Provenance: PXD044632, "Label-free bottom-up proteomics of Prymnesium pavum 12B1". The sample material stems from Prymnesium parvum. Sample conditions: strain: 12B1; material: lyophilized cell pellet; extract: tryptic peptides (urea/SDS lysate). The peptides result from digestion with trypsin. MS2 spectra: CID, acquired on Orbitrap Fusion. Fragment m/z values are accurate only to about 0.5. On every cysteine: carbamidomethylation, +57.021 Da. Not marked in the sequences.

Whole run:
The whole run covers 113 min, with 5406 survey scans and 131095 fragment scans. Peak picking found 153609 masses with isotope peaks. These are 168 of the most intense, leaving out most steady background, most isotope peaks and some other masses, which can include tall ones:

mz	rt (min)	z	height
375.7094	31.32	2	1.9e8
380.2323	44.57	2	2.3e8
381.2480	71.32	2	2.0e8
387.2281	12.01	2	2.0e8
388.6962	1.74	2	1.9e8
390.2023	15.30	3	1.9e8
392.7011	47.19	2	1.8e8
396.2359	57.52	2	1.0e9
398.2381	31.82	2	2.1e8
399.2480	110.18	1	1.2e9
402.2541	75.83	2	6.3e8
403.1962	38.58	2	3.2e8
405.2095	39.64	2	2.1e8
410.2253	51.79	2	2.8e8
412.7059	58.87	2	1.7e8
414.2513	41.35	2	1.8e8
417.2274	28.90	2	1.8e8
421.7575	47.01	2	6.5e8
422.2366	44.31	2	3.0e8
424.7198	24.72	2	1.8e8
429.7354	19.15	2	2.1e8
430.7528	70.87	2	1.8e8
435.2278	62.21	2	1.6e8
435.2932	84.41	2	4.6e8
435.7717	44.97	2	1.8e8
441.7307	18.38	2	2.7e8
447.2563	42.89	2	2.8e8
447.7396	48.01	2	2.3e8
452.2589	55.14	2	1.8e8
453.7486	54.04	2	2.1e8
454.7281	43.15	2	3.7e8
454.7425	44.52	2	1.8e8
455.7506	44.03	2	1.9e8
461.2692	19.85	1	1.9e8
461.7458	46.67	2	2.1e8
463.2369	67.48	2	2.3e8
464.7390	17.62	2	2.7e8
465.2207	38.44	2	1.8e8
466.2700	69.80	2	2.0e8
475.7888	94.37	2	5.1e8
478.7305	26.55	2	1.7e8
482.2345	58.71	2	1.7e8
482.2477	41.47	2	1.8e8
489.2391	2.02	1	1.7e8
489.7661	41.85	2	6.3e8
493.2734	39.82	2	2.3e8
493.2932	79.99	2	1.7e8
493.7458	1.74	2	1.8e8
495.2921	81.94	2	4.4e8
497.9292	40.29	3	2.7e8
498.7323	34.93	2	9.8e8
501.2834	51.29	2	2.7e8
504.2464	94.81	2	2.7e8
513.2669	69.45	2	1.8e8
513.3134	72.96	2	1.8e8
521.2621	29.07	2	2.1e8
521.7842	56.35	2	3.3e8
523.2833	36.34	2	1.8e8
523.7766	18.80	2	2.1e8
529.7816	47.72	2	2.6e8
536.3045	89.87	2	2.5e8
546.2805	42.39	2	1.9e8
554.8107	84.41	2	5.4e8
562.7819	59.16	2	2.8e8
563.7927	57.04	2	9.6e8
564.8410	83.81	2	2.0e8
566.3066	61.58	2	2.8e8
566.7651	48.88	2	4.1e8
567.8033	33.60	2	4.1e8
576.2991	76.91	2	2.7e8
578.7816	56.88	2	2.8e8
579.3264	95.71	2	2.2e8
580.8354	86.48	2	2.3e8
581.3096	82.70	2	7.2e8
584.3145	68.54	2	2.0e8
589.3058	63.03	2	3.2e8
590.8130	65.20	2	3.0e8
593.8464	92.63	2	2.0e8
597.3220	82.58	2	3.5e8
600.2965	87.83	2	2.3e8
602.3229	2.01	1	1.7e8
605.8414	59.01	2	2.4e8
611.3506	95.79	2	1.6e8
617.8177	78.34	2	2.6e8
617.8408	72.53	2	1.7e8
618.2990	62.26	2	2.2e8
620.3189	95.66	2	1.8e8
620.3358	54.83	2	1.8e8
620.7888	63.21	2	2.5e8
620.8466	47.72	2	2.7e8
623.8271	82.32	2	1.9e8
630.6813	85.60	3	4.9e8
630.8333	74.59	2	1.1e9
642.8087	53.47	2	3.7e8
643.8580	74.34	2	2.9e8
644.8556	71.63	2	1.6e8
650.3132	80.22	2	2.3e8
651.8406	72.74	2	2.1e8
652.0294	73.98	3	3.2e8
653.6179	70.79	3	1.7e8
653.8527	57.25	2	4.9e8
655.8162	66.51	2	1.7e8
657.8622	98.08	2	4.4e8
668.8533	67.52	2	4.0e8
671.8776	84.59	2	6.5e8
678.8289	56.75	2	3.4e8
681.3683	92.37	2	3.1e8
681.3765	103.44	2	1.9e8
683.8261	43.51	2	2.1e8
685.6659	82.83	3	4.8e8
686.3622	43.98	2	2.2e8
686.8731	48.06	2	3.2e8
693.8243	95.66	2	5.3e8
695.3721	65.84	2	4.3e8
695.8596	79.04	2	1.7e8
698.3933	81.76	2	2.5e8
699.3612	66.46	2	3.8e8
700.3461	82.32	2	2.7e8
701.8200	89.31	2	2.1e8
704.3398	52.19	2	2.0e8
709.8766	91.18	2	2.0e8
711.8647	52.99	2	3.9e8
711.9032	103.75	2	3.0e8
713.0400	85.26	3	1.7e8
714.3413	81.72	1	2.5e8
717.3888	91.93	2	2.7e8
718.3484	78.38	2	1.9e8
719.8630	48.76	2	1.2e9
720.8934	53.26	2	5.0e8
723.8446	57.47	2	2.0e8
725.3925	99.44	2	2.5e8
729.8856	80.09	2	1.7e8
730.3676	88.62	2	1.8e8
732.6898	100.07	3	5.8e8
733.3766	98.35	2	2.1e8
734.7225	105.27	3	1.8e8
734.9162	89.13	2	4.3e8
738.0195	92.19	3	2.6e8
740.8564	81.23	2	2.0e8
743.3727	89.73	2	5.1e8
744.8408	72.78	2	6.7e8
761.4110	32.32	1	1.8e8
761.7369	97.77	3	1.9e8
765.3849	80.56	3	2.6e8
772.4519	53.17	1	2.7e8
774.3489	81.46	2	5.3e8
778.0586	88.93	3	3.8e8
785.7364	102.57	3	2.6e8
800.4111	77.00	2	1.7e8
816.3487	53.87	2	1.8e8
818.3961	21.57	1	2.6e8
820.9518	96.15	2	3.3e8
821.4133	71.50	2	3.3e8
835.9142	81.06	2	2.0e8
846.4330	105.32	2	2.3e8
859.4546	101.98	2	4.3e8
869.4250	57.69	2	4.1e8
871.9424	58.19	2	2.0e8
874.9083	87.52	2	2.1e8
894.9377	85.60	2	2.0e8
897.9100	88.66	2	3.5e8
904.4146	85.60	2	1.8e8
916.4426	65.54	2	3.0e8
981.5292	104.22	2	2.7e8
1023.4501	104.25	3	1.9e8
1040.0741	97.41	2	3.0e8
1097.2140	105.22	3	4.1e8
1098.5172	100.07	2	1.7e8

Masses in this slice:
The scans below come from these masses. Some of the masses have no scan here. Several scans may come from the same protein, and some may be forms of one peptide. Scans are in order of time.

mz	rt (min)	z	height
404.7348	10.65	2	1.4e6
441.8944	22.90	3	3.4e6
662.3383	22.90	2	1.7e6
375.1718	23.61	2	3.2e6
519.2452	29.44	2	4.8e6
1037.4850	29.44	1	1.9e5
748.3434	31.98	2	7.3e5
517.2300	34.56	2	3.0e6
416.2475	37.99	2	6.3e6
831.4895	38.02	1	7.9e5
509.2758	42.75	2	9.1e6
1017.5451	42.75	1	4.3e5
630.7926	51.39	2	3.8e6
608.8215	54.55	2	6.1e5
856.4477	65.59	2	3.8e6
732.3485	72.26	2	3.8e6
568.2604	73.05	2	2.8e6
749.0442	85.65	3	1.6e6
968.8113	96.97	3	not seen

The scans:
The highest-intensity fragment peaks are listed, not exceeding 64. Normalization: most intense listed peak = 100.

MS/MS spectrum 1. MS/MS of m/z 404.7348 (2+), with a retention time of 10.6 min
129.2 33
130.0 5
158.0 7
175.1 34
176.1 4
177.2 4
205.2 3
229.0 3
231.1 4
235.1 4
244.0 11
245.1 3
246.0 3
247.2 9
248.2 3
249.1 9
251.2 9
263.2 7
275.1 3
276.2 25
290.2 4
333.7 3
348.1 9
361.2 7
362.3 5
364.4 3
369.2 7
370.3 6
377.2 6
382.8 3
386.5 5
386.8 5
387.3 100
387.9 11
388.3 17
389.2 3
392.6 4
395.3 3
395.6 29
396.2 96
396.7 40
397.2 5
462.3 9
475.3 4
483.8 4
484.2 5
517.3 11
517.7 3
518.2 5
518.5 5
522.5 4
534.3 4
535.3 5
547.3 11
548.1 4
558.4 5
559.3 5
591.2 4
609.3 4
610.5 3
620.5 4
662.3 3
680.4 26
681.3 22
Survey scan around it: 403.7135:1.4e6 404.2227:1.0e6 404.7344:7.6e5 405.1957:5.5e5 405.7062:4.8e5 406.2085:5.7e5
What it could be: none found

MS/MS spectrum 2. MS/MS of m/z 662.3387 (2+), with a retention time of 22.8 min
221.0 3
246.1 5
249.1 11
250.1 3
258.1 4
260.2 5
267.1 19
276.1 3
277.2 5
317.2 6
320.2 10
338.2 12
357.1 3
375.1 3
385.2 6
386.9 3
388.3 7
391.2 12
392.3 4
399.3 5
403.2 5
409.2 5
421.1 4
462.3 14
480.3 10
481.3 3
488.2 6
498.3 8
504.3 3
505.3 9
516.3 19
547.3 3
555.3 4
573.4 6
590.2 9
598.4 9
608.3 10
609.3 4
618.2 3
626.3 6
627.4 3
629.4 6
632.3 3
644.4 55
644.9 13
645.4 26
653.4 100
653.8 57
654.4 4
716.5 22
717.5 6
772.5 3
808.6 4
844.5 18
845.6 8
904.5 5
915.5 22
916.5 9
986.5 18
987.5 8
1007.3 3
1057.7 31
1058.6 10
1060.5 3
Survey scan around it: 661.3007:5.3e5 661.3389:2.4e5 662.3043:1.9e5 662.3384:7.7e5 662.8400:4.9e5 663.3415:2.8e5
What it could be:
1. EHAAAQSLQAAAR (near certain, 99%)
Annotated peaks: 653.4 (parent-18^2) | 1057.7 (y11) | 915.5 (y9) | 716.5 (y7) | 516.3 (y5) | 267.1 (b2) | 986.5 (y10) | 844.5 (y8) | 462.3 (b5-18) | 338.2 (b3) | 391.2 (b4-18) | 249.1 (b2-18) | 608.3 (b6) | 480.3 (b5) | 320.2 (b3-18) | 1058.6 (y11+i) | 916.5 (y9+i) | 590.2 (b6-18) | 987.5 (y10+i) | 498.3 (y5-18) | 845.6 (y8+i) | 388.3 (y4) | 629.4 (y6) | 317.2 (y3) | 717.5 (y7+i) | 409.2 (b4) | 246.1 (y2) | 808.6 (b8) | 392.3 (b4-18+i) | 609.3 (b6+i) | 481.3 (b5+i) | 1060.5 (b11-18)

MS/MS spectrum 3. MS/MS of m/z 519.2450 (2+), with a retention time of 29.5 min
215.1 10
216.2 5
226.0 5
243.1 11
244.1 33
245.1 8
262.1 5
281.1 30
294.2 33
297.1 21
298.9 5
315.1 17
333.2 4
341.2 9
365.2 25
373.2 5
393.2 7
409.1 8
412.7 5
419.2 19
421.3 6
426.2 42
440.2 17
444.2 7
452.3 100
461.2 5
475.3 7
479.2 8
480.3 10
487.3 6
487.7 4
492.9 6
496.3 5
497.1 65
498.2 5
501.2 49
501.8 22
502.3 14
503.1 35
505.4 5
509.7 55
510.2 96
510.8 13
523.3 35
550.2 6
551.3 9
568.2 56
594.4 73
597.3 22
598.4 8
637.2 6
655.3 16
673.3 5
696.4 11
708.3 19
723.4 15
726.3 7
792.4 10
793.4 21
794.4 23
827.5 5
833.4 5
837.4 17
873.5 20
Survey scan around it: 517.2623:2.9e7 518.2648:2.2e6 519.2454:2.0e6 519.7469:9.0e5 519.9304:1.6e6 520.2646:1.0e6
What it could be:
1. EANEAASAFK (near certain, 99%)
Annotated peaks: 452.3 (y4) | 510.2 (parent-18^2) | 594.4 (y6) | 568.2 (b6-18) | 426.2 (b4-18) | 523.3 (y5) | 294.2 (y2) | 365.2 (y3) | 297.1 (b3-18) | 873.5 (b9-18) | 419.2 (y8^2) | 837.4 (y8) | 315.1 (b3) | 655.3 (b7-18) | 723.4 (y7) | 444.2 (b4) | 726.3 (b8-18) | 487.3 (a5) | 505.4 (y5-18) | 262.1 (y5^2) | 673.3 (b7)

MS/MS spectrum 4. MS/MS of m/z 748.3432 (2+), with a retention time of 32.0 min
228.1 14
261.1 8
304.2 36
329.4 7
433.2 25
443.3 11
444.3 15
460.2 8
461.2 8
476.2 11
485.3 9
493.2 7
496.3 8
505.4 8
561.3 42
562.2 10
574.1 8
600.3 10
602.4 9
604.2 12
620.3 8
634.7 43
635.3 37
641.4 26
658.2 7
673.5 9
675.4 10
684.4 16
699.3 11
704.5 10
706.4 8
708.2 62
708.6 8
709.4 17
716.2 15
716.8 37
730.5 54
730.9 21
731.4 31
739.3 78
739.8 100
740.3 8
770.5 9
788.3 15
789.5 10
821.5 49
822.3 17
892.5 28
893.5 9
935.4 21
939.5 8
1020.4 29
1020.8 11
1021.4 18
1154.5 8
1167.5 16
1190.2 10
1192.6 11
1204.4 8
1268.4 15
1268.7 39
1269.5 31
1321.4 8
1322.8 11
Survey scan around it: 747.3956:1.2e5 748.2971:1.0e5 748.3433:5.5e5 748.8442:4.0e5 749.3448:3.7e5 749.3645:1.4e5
What it could be:
1. VQTM[+15.9949]QALM[+15.9949]QEER (near certain, 99%)
Annotated peaks: 739.8 (parent-18^2) | 708.2 (y5) | 821.5 (y6) | 634.7 (y10^2) | 561.3 (y4) | 1268.7 (y10) | 304.2 (y2) | 1269.5 (y10+i) | 1020.4 (y8) | 892.5 (y7) | 433.2 (y3) | 935.4 (b8) | 822.3 (y6+i) | 1167.5 (y9) | 788.3 (b7) | 228.1 (b2) | 604.2 (b5) | 1192.6 (b10) | 476.2 (b4) | 675.4 (b6) | 562.2 (y4+i) | 893.5 (y7+i) | 770.5 (b7-18) | 329.4 (b3) | 658.2 (b6-17)

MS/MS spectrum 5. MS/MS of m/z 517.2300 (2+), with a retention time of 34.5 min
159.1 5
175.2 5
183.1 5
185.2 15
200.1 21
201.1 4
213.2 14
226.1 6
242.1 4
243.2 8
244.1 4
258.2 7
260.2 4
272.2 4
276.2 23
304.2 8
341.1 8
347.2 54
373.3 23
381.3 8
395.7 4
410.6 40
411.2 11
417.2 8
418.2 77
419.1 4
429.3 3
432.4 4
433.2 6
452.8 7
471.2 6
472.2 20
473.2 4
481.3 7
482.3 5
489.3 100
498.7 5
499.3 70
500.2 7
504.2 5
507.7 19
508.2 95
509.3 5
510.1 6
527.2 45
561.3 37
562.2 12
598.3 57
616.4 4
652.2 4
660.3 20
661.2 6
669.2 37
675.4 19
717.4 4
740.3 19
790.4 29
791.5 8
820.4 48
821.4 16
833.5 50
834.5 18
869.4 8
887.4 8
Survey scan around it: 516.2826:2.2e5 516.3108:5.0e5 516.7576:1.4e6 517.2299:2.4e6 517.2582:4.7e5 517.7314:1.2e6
What it could be:
1. ENDWAAAEK (near certain, 99%)
Annotated peaks: 489.3 (y5) | 508.2 (parent-18^2) | 418.2 (y4) | 598.3 (b5-18) | 347.2 (y3) | 527.2 (b4-18) | 790.4 (y7) | 276.2 (y2) | 472.2 (y5-17) | 675.4 (y6) | 740.3 (b7-18) | 791.5 (y7+i) | 869.4 (b8-18) | 341.1 (b3-18) | 258.2 (y2-18) | 452.8 (y8^2) | 226.1 (b2-18) | 471.2 (y5-18) | 159.1 (imm. W) | 244.1 (b2) | 419.1 (y4+i) | 616.4 (b5) | 395.7 (y7^2) | 473.2 (y5-17+i)

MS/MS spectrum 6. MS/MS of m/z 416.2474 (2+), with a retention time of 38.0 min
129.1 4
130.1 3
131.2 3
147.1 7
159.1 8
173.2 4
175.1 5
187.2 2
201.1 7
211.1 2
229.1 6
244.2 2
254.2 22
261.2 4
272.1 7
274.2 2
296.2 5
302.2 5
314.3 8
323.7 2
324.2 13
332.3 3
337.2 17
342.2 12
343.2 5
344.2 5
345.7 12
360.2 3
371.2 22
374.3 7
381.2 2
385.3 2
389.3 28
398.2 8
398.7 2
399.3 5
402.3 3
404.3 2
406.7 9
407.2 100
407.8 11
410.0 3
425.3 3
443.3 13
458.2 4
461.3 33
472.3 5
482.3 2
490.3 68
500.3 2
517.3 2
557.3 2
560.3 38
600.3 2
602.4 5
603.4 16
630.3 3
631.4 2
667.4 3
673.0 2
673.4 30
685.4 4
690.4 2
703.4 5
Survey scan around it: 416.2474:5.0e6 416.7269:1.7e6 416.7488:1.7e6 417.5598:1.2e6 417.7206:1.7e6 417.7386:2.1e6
What it could be:
1. GTLVSINK (near certain, 99%)
Annotated peaks: 407.2 (parent-18^2) | 560.3 (y5) | 461.3 (y4) | 673.4 (y6) | 371.2 (b4) | 254.2 (b3-18) | 337.2 (y6^2) | 443.3 (y4-18) | 159.1 (b2) | 374.3 (y3) | 272.1 (b3) | 147.1 (y1) | 458.2 (b5) | 685.4 (b7) | 261.2 (y2) | 129.1 (y1-18) | 667.4 (b7-18)

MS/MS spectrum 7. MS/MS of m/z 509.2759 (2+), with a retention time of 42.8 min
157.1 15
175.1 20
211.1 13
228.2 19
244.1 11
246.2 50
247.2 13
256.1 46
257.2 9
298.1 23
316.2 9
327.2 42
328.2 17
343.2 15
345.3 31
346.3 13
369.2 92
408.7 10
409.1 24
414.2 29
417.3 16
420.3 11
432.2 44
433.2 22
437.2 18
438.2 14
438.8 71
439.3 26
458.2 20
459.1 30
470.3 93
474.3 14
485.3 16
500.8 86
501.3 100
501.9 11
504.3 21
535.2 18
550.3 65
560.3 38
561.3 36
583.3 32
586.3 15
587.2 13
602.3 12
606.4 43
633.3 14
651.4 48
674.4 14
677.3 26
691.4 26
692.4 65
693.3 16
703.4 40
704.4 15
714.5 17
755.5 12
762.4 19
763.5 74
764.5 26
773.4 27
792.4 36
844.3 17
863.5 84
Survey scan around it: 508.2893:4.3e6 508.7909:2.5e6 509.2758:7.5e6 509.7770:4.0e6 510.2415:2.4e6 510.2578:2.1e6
What it could be:
1. AAIAMQSVAR (near certain, 99%)
Annotated peaks: 246.2 (y2) | 256.1 (b3) | 432.2 (y4) | 327.2 (b4) | 560.3 (y5) | 345.3 (y3) | 414.2 (y4-18) | 691.4 (y6) | 175.1 (y1) | 458.2 (b5) | 228.2 (a3 or y2-18) | 762.4 (y7) | 157.1 (y1-18) | 586.3 (b6)

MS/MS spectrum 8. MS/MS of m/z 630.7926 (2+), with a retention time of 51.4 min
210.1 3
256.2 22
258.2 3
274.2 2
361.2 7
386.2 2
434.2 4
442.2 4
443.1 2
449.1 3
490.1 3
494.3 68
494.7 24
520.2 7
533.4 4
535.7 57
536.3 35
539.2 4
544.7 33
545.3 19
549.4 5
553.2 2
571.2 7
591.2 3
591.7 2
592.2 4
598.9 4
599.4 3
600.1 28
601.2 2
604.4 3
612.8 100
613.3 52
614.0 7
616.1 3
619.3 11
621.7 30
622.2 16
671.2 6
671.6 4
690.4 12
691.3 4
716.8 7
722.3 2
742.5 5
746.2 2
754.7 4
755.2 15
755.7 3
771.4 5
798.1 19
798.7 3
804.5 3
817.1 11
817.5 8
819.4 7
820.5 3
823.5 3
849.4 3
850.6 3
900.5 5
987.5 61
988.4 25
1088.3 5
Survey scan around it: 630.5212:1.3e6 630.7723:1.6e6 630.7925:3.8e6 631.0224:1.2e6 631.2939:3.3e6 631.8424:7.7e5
What it could be:
1. ATTPAEAEEWR (near certain, 99%)
Annotated peaks: 494.3 (y8^2) | 987.5 (y8) | 535.7 (y9-18^2) | 544.7 (y9^2) | 621.7 (parent-18^2) | 988.4 (y8+i) | 256.2 (b3-18) | 690.4 (y5) | 619.3 (y4) | 819.4 (y6) | 361.2 (y2) | 900.5 (b9) | 771.4 (b8) | 691.3 (y5+i) | 442.2 (b5) | 820.5 (y6+i) | 553.2 (b6-18) | 274.2 (b3)

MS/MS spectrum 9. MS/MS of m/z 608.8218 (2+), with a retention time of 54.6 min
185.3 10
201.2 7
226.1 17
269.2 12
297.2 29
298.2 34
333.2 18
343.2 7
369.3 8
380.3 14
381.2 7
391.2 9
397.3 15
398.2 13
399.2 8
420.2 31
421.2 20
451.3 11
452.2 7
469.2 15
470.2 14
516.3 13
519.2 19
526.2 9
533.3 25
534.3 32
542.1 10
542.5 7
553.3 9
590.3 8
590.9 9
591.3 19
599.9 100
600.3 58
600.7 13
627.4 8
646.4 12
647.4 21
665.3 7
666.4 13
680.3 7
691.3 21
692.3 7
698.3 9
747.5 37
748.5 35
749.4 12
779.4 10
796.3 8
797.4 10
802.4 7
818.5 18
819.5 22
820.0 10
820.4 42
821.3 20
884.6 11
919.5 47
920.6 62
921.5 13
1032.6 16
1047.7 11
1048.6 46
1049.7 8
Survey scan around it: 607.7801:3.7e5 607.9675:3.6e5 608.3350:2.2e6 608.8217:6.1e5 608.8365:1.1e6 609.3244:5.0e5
What it could be:
1. ALLVETADAEGK (near certain, 99%)
Annotated peaks: 599.9 (parent-18^2) | 919.5 (y9) | 820.4 (y8) | 298.2 (b3) | 691.3 (y7) | 821.3 (y8+i) | 519.2 (y5) | 333.2 (y3) | 1032.6 (y10) | 397.3 (b4) | 884.6 (b9) | 185.3 (b2) | 526.2 (b5) | 627.4 (b6) | 590.3 (y6) | 369.3 (a4) | 680.3 (b7-18) | 692.3 (y7+i) | 802.4 (y8-18)

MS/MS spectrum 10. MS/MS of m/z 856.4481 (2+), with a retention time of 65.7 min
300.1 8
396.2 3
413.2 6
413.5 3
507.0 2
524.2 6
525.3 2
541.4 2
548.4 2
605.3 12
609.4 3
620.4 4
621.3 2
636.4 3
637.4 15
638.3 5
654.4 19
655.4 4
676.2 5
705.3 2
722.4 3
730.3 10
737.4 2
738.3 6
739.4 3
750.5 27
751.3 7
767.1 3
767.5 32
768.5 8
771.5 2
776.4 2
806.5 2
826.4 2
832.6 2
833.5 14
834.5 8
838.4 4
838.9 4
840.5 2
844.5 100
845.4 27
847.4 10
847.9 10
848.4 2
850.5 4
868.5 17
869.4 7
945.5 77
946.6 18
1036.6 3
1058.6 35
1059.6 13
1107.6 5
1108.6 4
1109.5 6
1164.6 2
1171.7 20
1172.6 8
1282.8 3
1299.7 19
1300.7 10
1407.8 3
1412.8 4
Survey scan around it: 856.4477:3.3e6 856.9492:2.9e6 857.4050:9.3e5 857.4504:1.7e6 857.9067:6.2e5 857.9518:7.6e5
What it could be:
1. GNQIQILTPAAGGGEGTK (near certain, 99%)
Annotated peaks: 844.5 (y10) | 945.5 (y11) | 1058.6 (y12) | 767.5 (b7) | 750.5 (b7-17) | 845.4 (y10+i) | 1171.7 (y13) | 654.4 (b6) | 1299.7 (y14) | 946.6 (y11+i) | 868.5 (b8) | 637.4 (b6-17) | 1059.6 (y12+i) | 605.3 (y7) | 847.4 (parent-18^2) | 1300.7 (y14+i) | 730.3 (y9-17) | 768.5 (b7+i) | 300.1 (b3) | 1172.6 (y13+i) | 751.3 (b7-17+i) | 869.4 (b8+i) | 413.2 (b4) | 524.2 (b5-17) | 676.2 (y8) | 1107.6 (b11) | 638.3 (b6-17+i) | 1108.6 (b11+i) | 655.4 (b6+i) | 1412.8 (y15) | 850.5 (b8-18) | 396.2 (b4-17) | 1282.8 (y14-17) | 1036.6 (b10) | 636.4 (b6-18) | 1407.8 (b15) | 826.4 (y10-18) | 541.4 (b5) | 548.4 (y6) | 1164.6 (b12) | 840.5 (a8) | 525.3 (b5-17+i)

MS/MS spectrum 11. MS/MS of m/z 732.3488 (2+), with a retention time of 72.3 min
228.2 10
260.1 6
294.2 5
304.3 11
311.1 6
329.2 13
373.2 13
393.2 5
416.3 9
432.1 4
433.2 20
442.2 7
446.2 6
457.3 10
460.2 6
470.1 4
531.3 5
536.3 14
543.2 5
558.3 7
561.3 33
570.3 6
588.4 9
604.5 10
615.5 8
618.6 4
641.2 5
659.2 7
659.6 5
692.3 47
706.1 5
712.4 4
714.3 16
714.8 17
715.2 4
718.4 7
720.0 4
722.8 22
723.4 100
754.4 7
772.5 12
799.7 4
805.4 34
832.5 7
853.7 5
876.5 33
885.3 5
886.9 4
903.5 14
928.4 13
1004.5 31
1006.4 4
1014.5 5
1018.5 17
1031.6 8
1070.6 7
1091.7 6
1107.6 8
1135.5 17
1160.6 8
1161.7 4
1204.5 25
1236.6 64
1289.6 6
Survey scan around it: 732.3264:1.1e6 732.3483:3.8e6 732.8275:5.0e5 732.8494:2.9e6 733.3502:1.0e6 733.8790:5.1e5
Relative to scan 4, this peptide measures about 31.99 Da lighter. The peaks in common include that scan's b2, b3, y2, y3 and y4. Moved by the same mass: that scan's b8 to 903.5, b10 to 1160.6, y9 to 1135.5, y10 to 1236.6.
What it could be:
1. VQTMQALMQEER (near certain, 99%)
Annotated peaks: 723.4 (parent-18^2) | 1236.6 (y10) | 692.3 (y5) | 805.4 (y6) | 876.5 (y7) | 561.3 (y4) | 1004.5 (y8) | 433.2 (y3) | 1135.5 (y9) | 903.5 (b8) | 329.2 (b3) | 772.5 (b7) | 304.3 (y2) | 228.2 (b2) | 588.4 (b5) | 1160.6 (b10) | 1031.6 (b9) | 442.2 (b4-18) | 754.4 (b7-18) | 570.3 (b5-18) | 311.1 (b3-18) | 1289.6 (b11) | 460.2 (b4) | 543.2 (y4-18) | 1014.5 (b9-17) | 1161.7 (b10+i)

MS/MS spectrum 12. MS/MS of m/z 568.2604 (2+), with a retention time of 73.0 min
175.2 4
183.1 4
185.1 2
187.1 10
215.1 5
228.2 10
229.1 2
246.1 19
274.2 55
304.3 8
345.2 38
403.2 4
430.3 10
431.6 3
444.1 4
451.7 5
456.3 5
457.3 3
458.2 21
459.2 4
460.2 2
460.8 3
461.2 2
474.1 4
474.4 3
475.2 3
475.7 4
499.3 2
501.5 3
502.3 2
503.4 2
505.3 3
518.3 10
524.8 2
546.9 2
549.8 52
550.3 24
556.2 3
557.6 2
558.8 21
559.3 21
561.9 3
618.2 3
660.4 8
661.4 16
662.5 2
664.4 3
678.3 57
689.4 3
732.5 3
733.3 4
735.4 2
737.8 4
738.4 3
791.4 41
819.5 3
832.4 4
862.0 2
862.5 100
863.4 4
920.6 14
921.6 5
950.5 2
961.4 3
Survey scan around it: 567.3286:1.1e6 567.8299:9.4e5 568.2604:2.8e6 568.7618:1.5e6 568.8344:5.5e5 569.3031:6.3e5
What it could be:
1. SWAICDVER (near certain, 99%)
Annotated peaks: 862.5 (y7) | 678.3 (y5) | 274.2 (b2) | 791.4 (y6) | 345.2 (b3) | 559.3 (parent-18^2) | 458.2 (b4) | 246.1 (a2) | 430.3 (a4) | 518.3 (y4) | 304.3 (y2) | 733.3 (b6) | 832.4 (b7) | 175.2 (y1) | 403.2 (y3) | 863.4 (y7+i) | 459.2 (b4+i) | 961.4 (b8) | 524.8 (y8^2)

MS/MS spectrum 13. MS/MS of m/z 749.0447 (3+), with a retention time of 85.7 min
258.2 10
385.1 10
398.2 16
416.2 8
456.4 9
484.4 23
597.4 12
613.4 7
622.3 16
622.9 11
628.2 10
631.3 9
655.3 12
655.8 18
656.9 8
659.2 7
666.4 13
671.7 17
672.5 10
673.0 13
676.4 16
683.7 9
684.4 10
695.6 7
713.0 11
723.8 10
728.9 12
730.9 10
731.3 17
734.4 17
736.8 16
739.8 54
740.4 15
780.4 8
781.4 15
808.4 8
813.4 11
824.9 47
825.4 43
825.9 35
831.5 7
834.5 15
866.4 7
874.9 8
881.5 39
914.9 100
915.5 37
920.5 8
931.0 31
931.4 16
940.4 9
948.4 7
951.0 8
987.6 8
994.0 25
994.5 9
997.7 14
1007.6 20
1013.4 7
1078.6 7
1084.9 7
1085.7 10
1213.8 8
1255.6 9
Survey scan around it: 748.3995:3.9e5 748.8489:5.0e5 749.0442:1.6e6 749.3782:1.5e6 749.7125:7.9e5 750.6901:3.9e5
What it could be:
1. AAELVTTLEERQDLDDSIAR (near certain, 99%)
Annotated peaks: 881.5 (y15^2) | 931.0 (y16^2) | 484.4 (b5) | 671.7 (b12^2) | 676.4 (y6) | 781.4 (b8-18) | 728.9 (b13^2) | 723.8 (y12^2) | 385.1 (b4) | 780.4 (y13^2) | 987.6 (y17^2) | 1213.8 (b11) | 1078.6 (y19-18^2)

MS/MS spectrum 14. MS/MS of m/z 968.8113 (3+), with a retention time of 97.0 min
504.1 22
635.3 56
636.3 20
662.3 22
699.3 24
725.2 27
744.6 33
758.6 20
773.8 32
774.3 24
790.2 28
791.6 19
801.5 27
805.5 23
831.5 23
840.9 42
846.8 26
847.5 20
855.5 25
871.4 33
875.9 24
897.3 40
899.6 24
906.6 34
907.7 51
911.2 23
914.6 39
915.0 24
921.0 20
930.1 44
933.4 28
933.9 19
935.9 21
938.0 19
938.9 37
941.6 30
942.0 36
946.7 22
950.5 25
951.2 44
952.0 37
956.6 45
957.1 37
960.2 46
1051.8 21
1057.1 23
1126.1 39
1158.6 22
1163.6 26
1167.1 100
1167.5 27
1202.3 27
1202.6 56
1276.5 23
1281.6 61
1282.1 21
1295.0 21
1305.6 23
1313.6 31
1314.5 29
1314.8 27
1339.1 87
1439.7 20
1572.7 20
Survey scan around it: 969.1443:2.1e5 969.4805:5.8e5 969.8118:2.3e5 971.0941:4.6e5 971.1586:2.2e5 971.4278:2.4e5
What it could be:
1. VQDGTAGYTCTGFHPDGLILGTGAAAVVR (very likely, 90%)
Annotated peaks: 1167.1 (y23^2) | 1339.1 (y27^2) | 1281.6 (y26^2) | 1202.6 (y24^2) | 914.6 (y10) | 744.6 (y8) | 773.8 (y16^2) | 801.5 (y9) | 875.9 (y18^2) | 1057.1 (y21^2) | 935.9 (y28^3) | 847.5 (y17^2)

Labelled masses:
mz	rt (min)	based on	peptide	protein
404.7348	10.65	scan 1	unknown	-
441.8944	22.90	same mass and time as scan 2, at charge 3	EHAAAQSLQAAAR	PH domain-containing protein (A0AB34JLH7)
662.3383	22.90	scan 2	EHAAAQSLQAAAR	PH domain-containing protein (A0AB34JLH7)
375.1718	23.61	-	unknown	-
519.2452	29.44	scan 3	EANEAASAFK	PH domain-containing protein (A0AB34JLH7)
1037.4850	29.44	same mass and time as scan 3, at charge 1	EANEAASAFK	PH domain-containing protein (A0AB34JLH7)
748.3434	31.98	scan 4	VQTM[+15.9949]QALM[+15.9949]QEER	PH domain-containing protein (A0AB34JLH7)
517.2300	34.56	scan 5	ENDWAAAEK	PH domain-containing protein (A0AB34JLH7)
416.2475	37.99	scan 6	GTLVSINK	PH domain-containing protein (A0AB34JLH7)
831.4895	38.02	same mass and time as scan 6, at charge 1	GTLVSINK	PH domain-containing protein (A0AB34JLH7)
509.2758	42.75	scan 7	AAIAMQSVAR	PH domain-containing protein (A0AB34JLH7)
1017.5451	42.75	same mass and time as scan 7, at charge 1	AAIAMQSVAR	PH domain-containing protein (A0AB34JLH7)
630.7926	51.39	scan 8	ATTPAEAEEWR	PH domain-containing protein (A0AB34JLH7)
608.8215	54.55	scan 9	ALLVETADAEGK	PH domain-containing protein (A0AB34JLH7)
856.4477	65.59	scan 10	GNQIQILTPAAGGGEGTK	PH domain-containing protein (A0AB34JLH7)
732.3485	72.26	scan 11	VQTMQALMQEER	PH domain-containing protein (A0AB34JLH7)
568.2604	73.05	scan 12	SWAICDVER	Pre-mRNA-processing factor 19 (A0AB34K155)
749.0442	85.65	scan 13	AAELVTTLEERQDLDDSIAR	PH domain-containing protein (A0AB34JLH7)
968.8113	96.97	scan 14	VQDGTAGYTCTGFHPDGLILGTGAAAVVR	Pre-mRNA-processing factor 19 (A0AB34K155)

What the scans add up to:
- Scans 2, 3, 4, 5, 6, 7, 8, 9, 10, 11 and 13: 10 peptides of PH domain-containing protein (AB1Y20_021745, A0AB34JLH7). These scans cover residues 79-104, 109-119, 260-271, 336-348, 369-378, 442-451, 534-542, 560-571 and 723-742 of its 789 residues.
- Scans 12 and 14: 2 peptides of Pre-mRNA-processing factor 19 (AB1Y20_015651, A0AB34K155). These scans cover residues 313-321 and 328-356 of its 485 residues.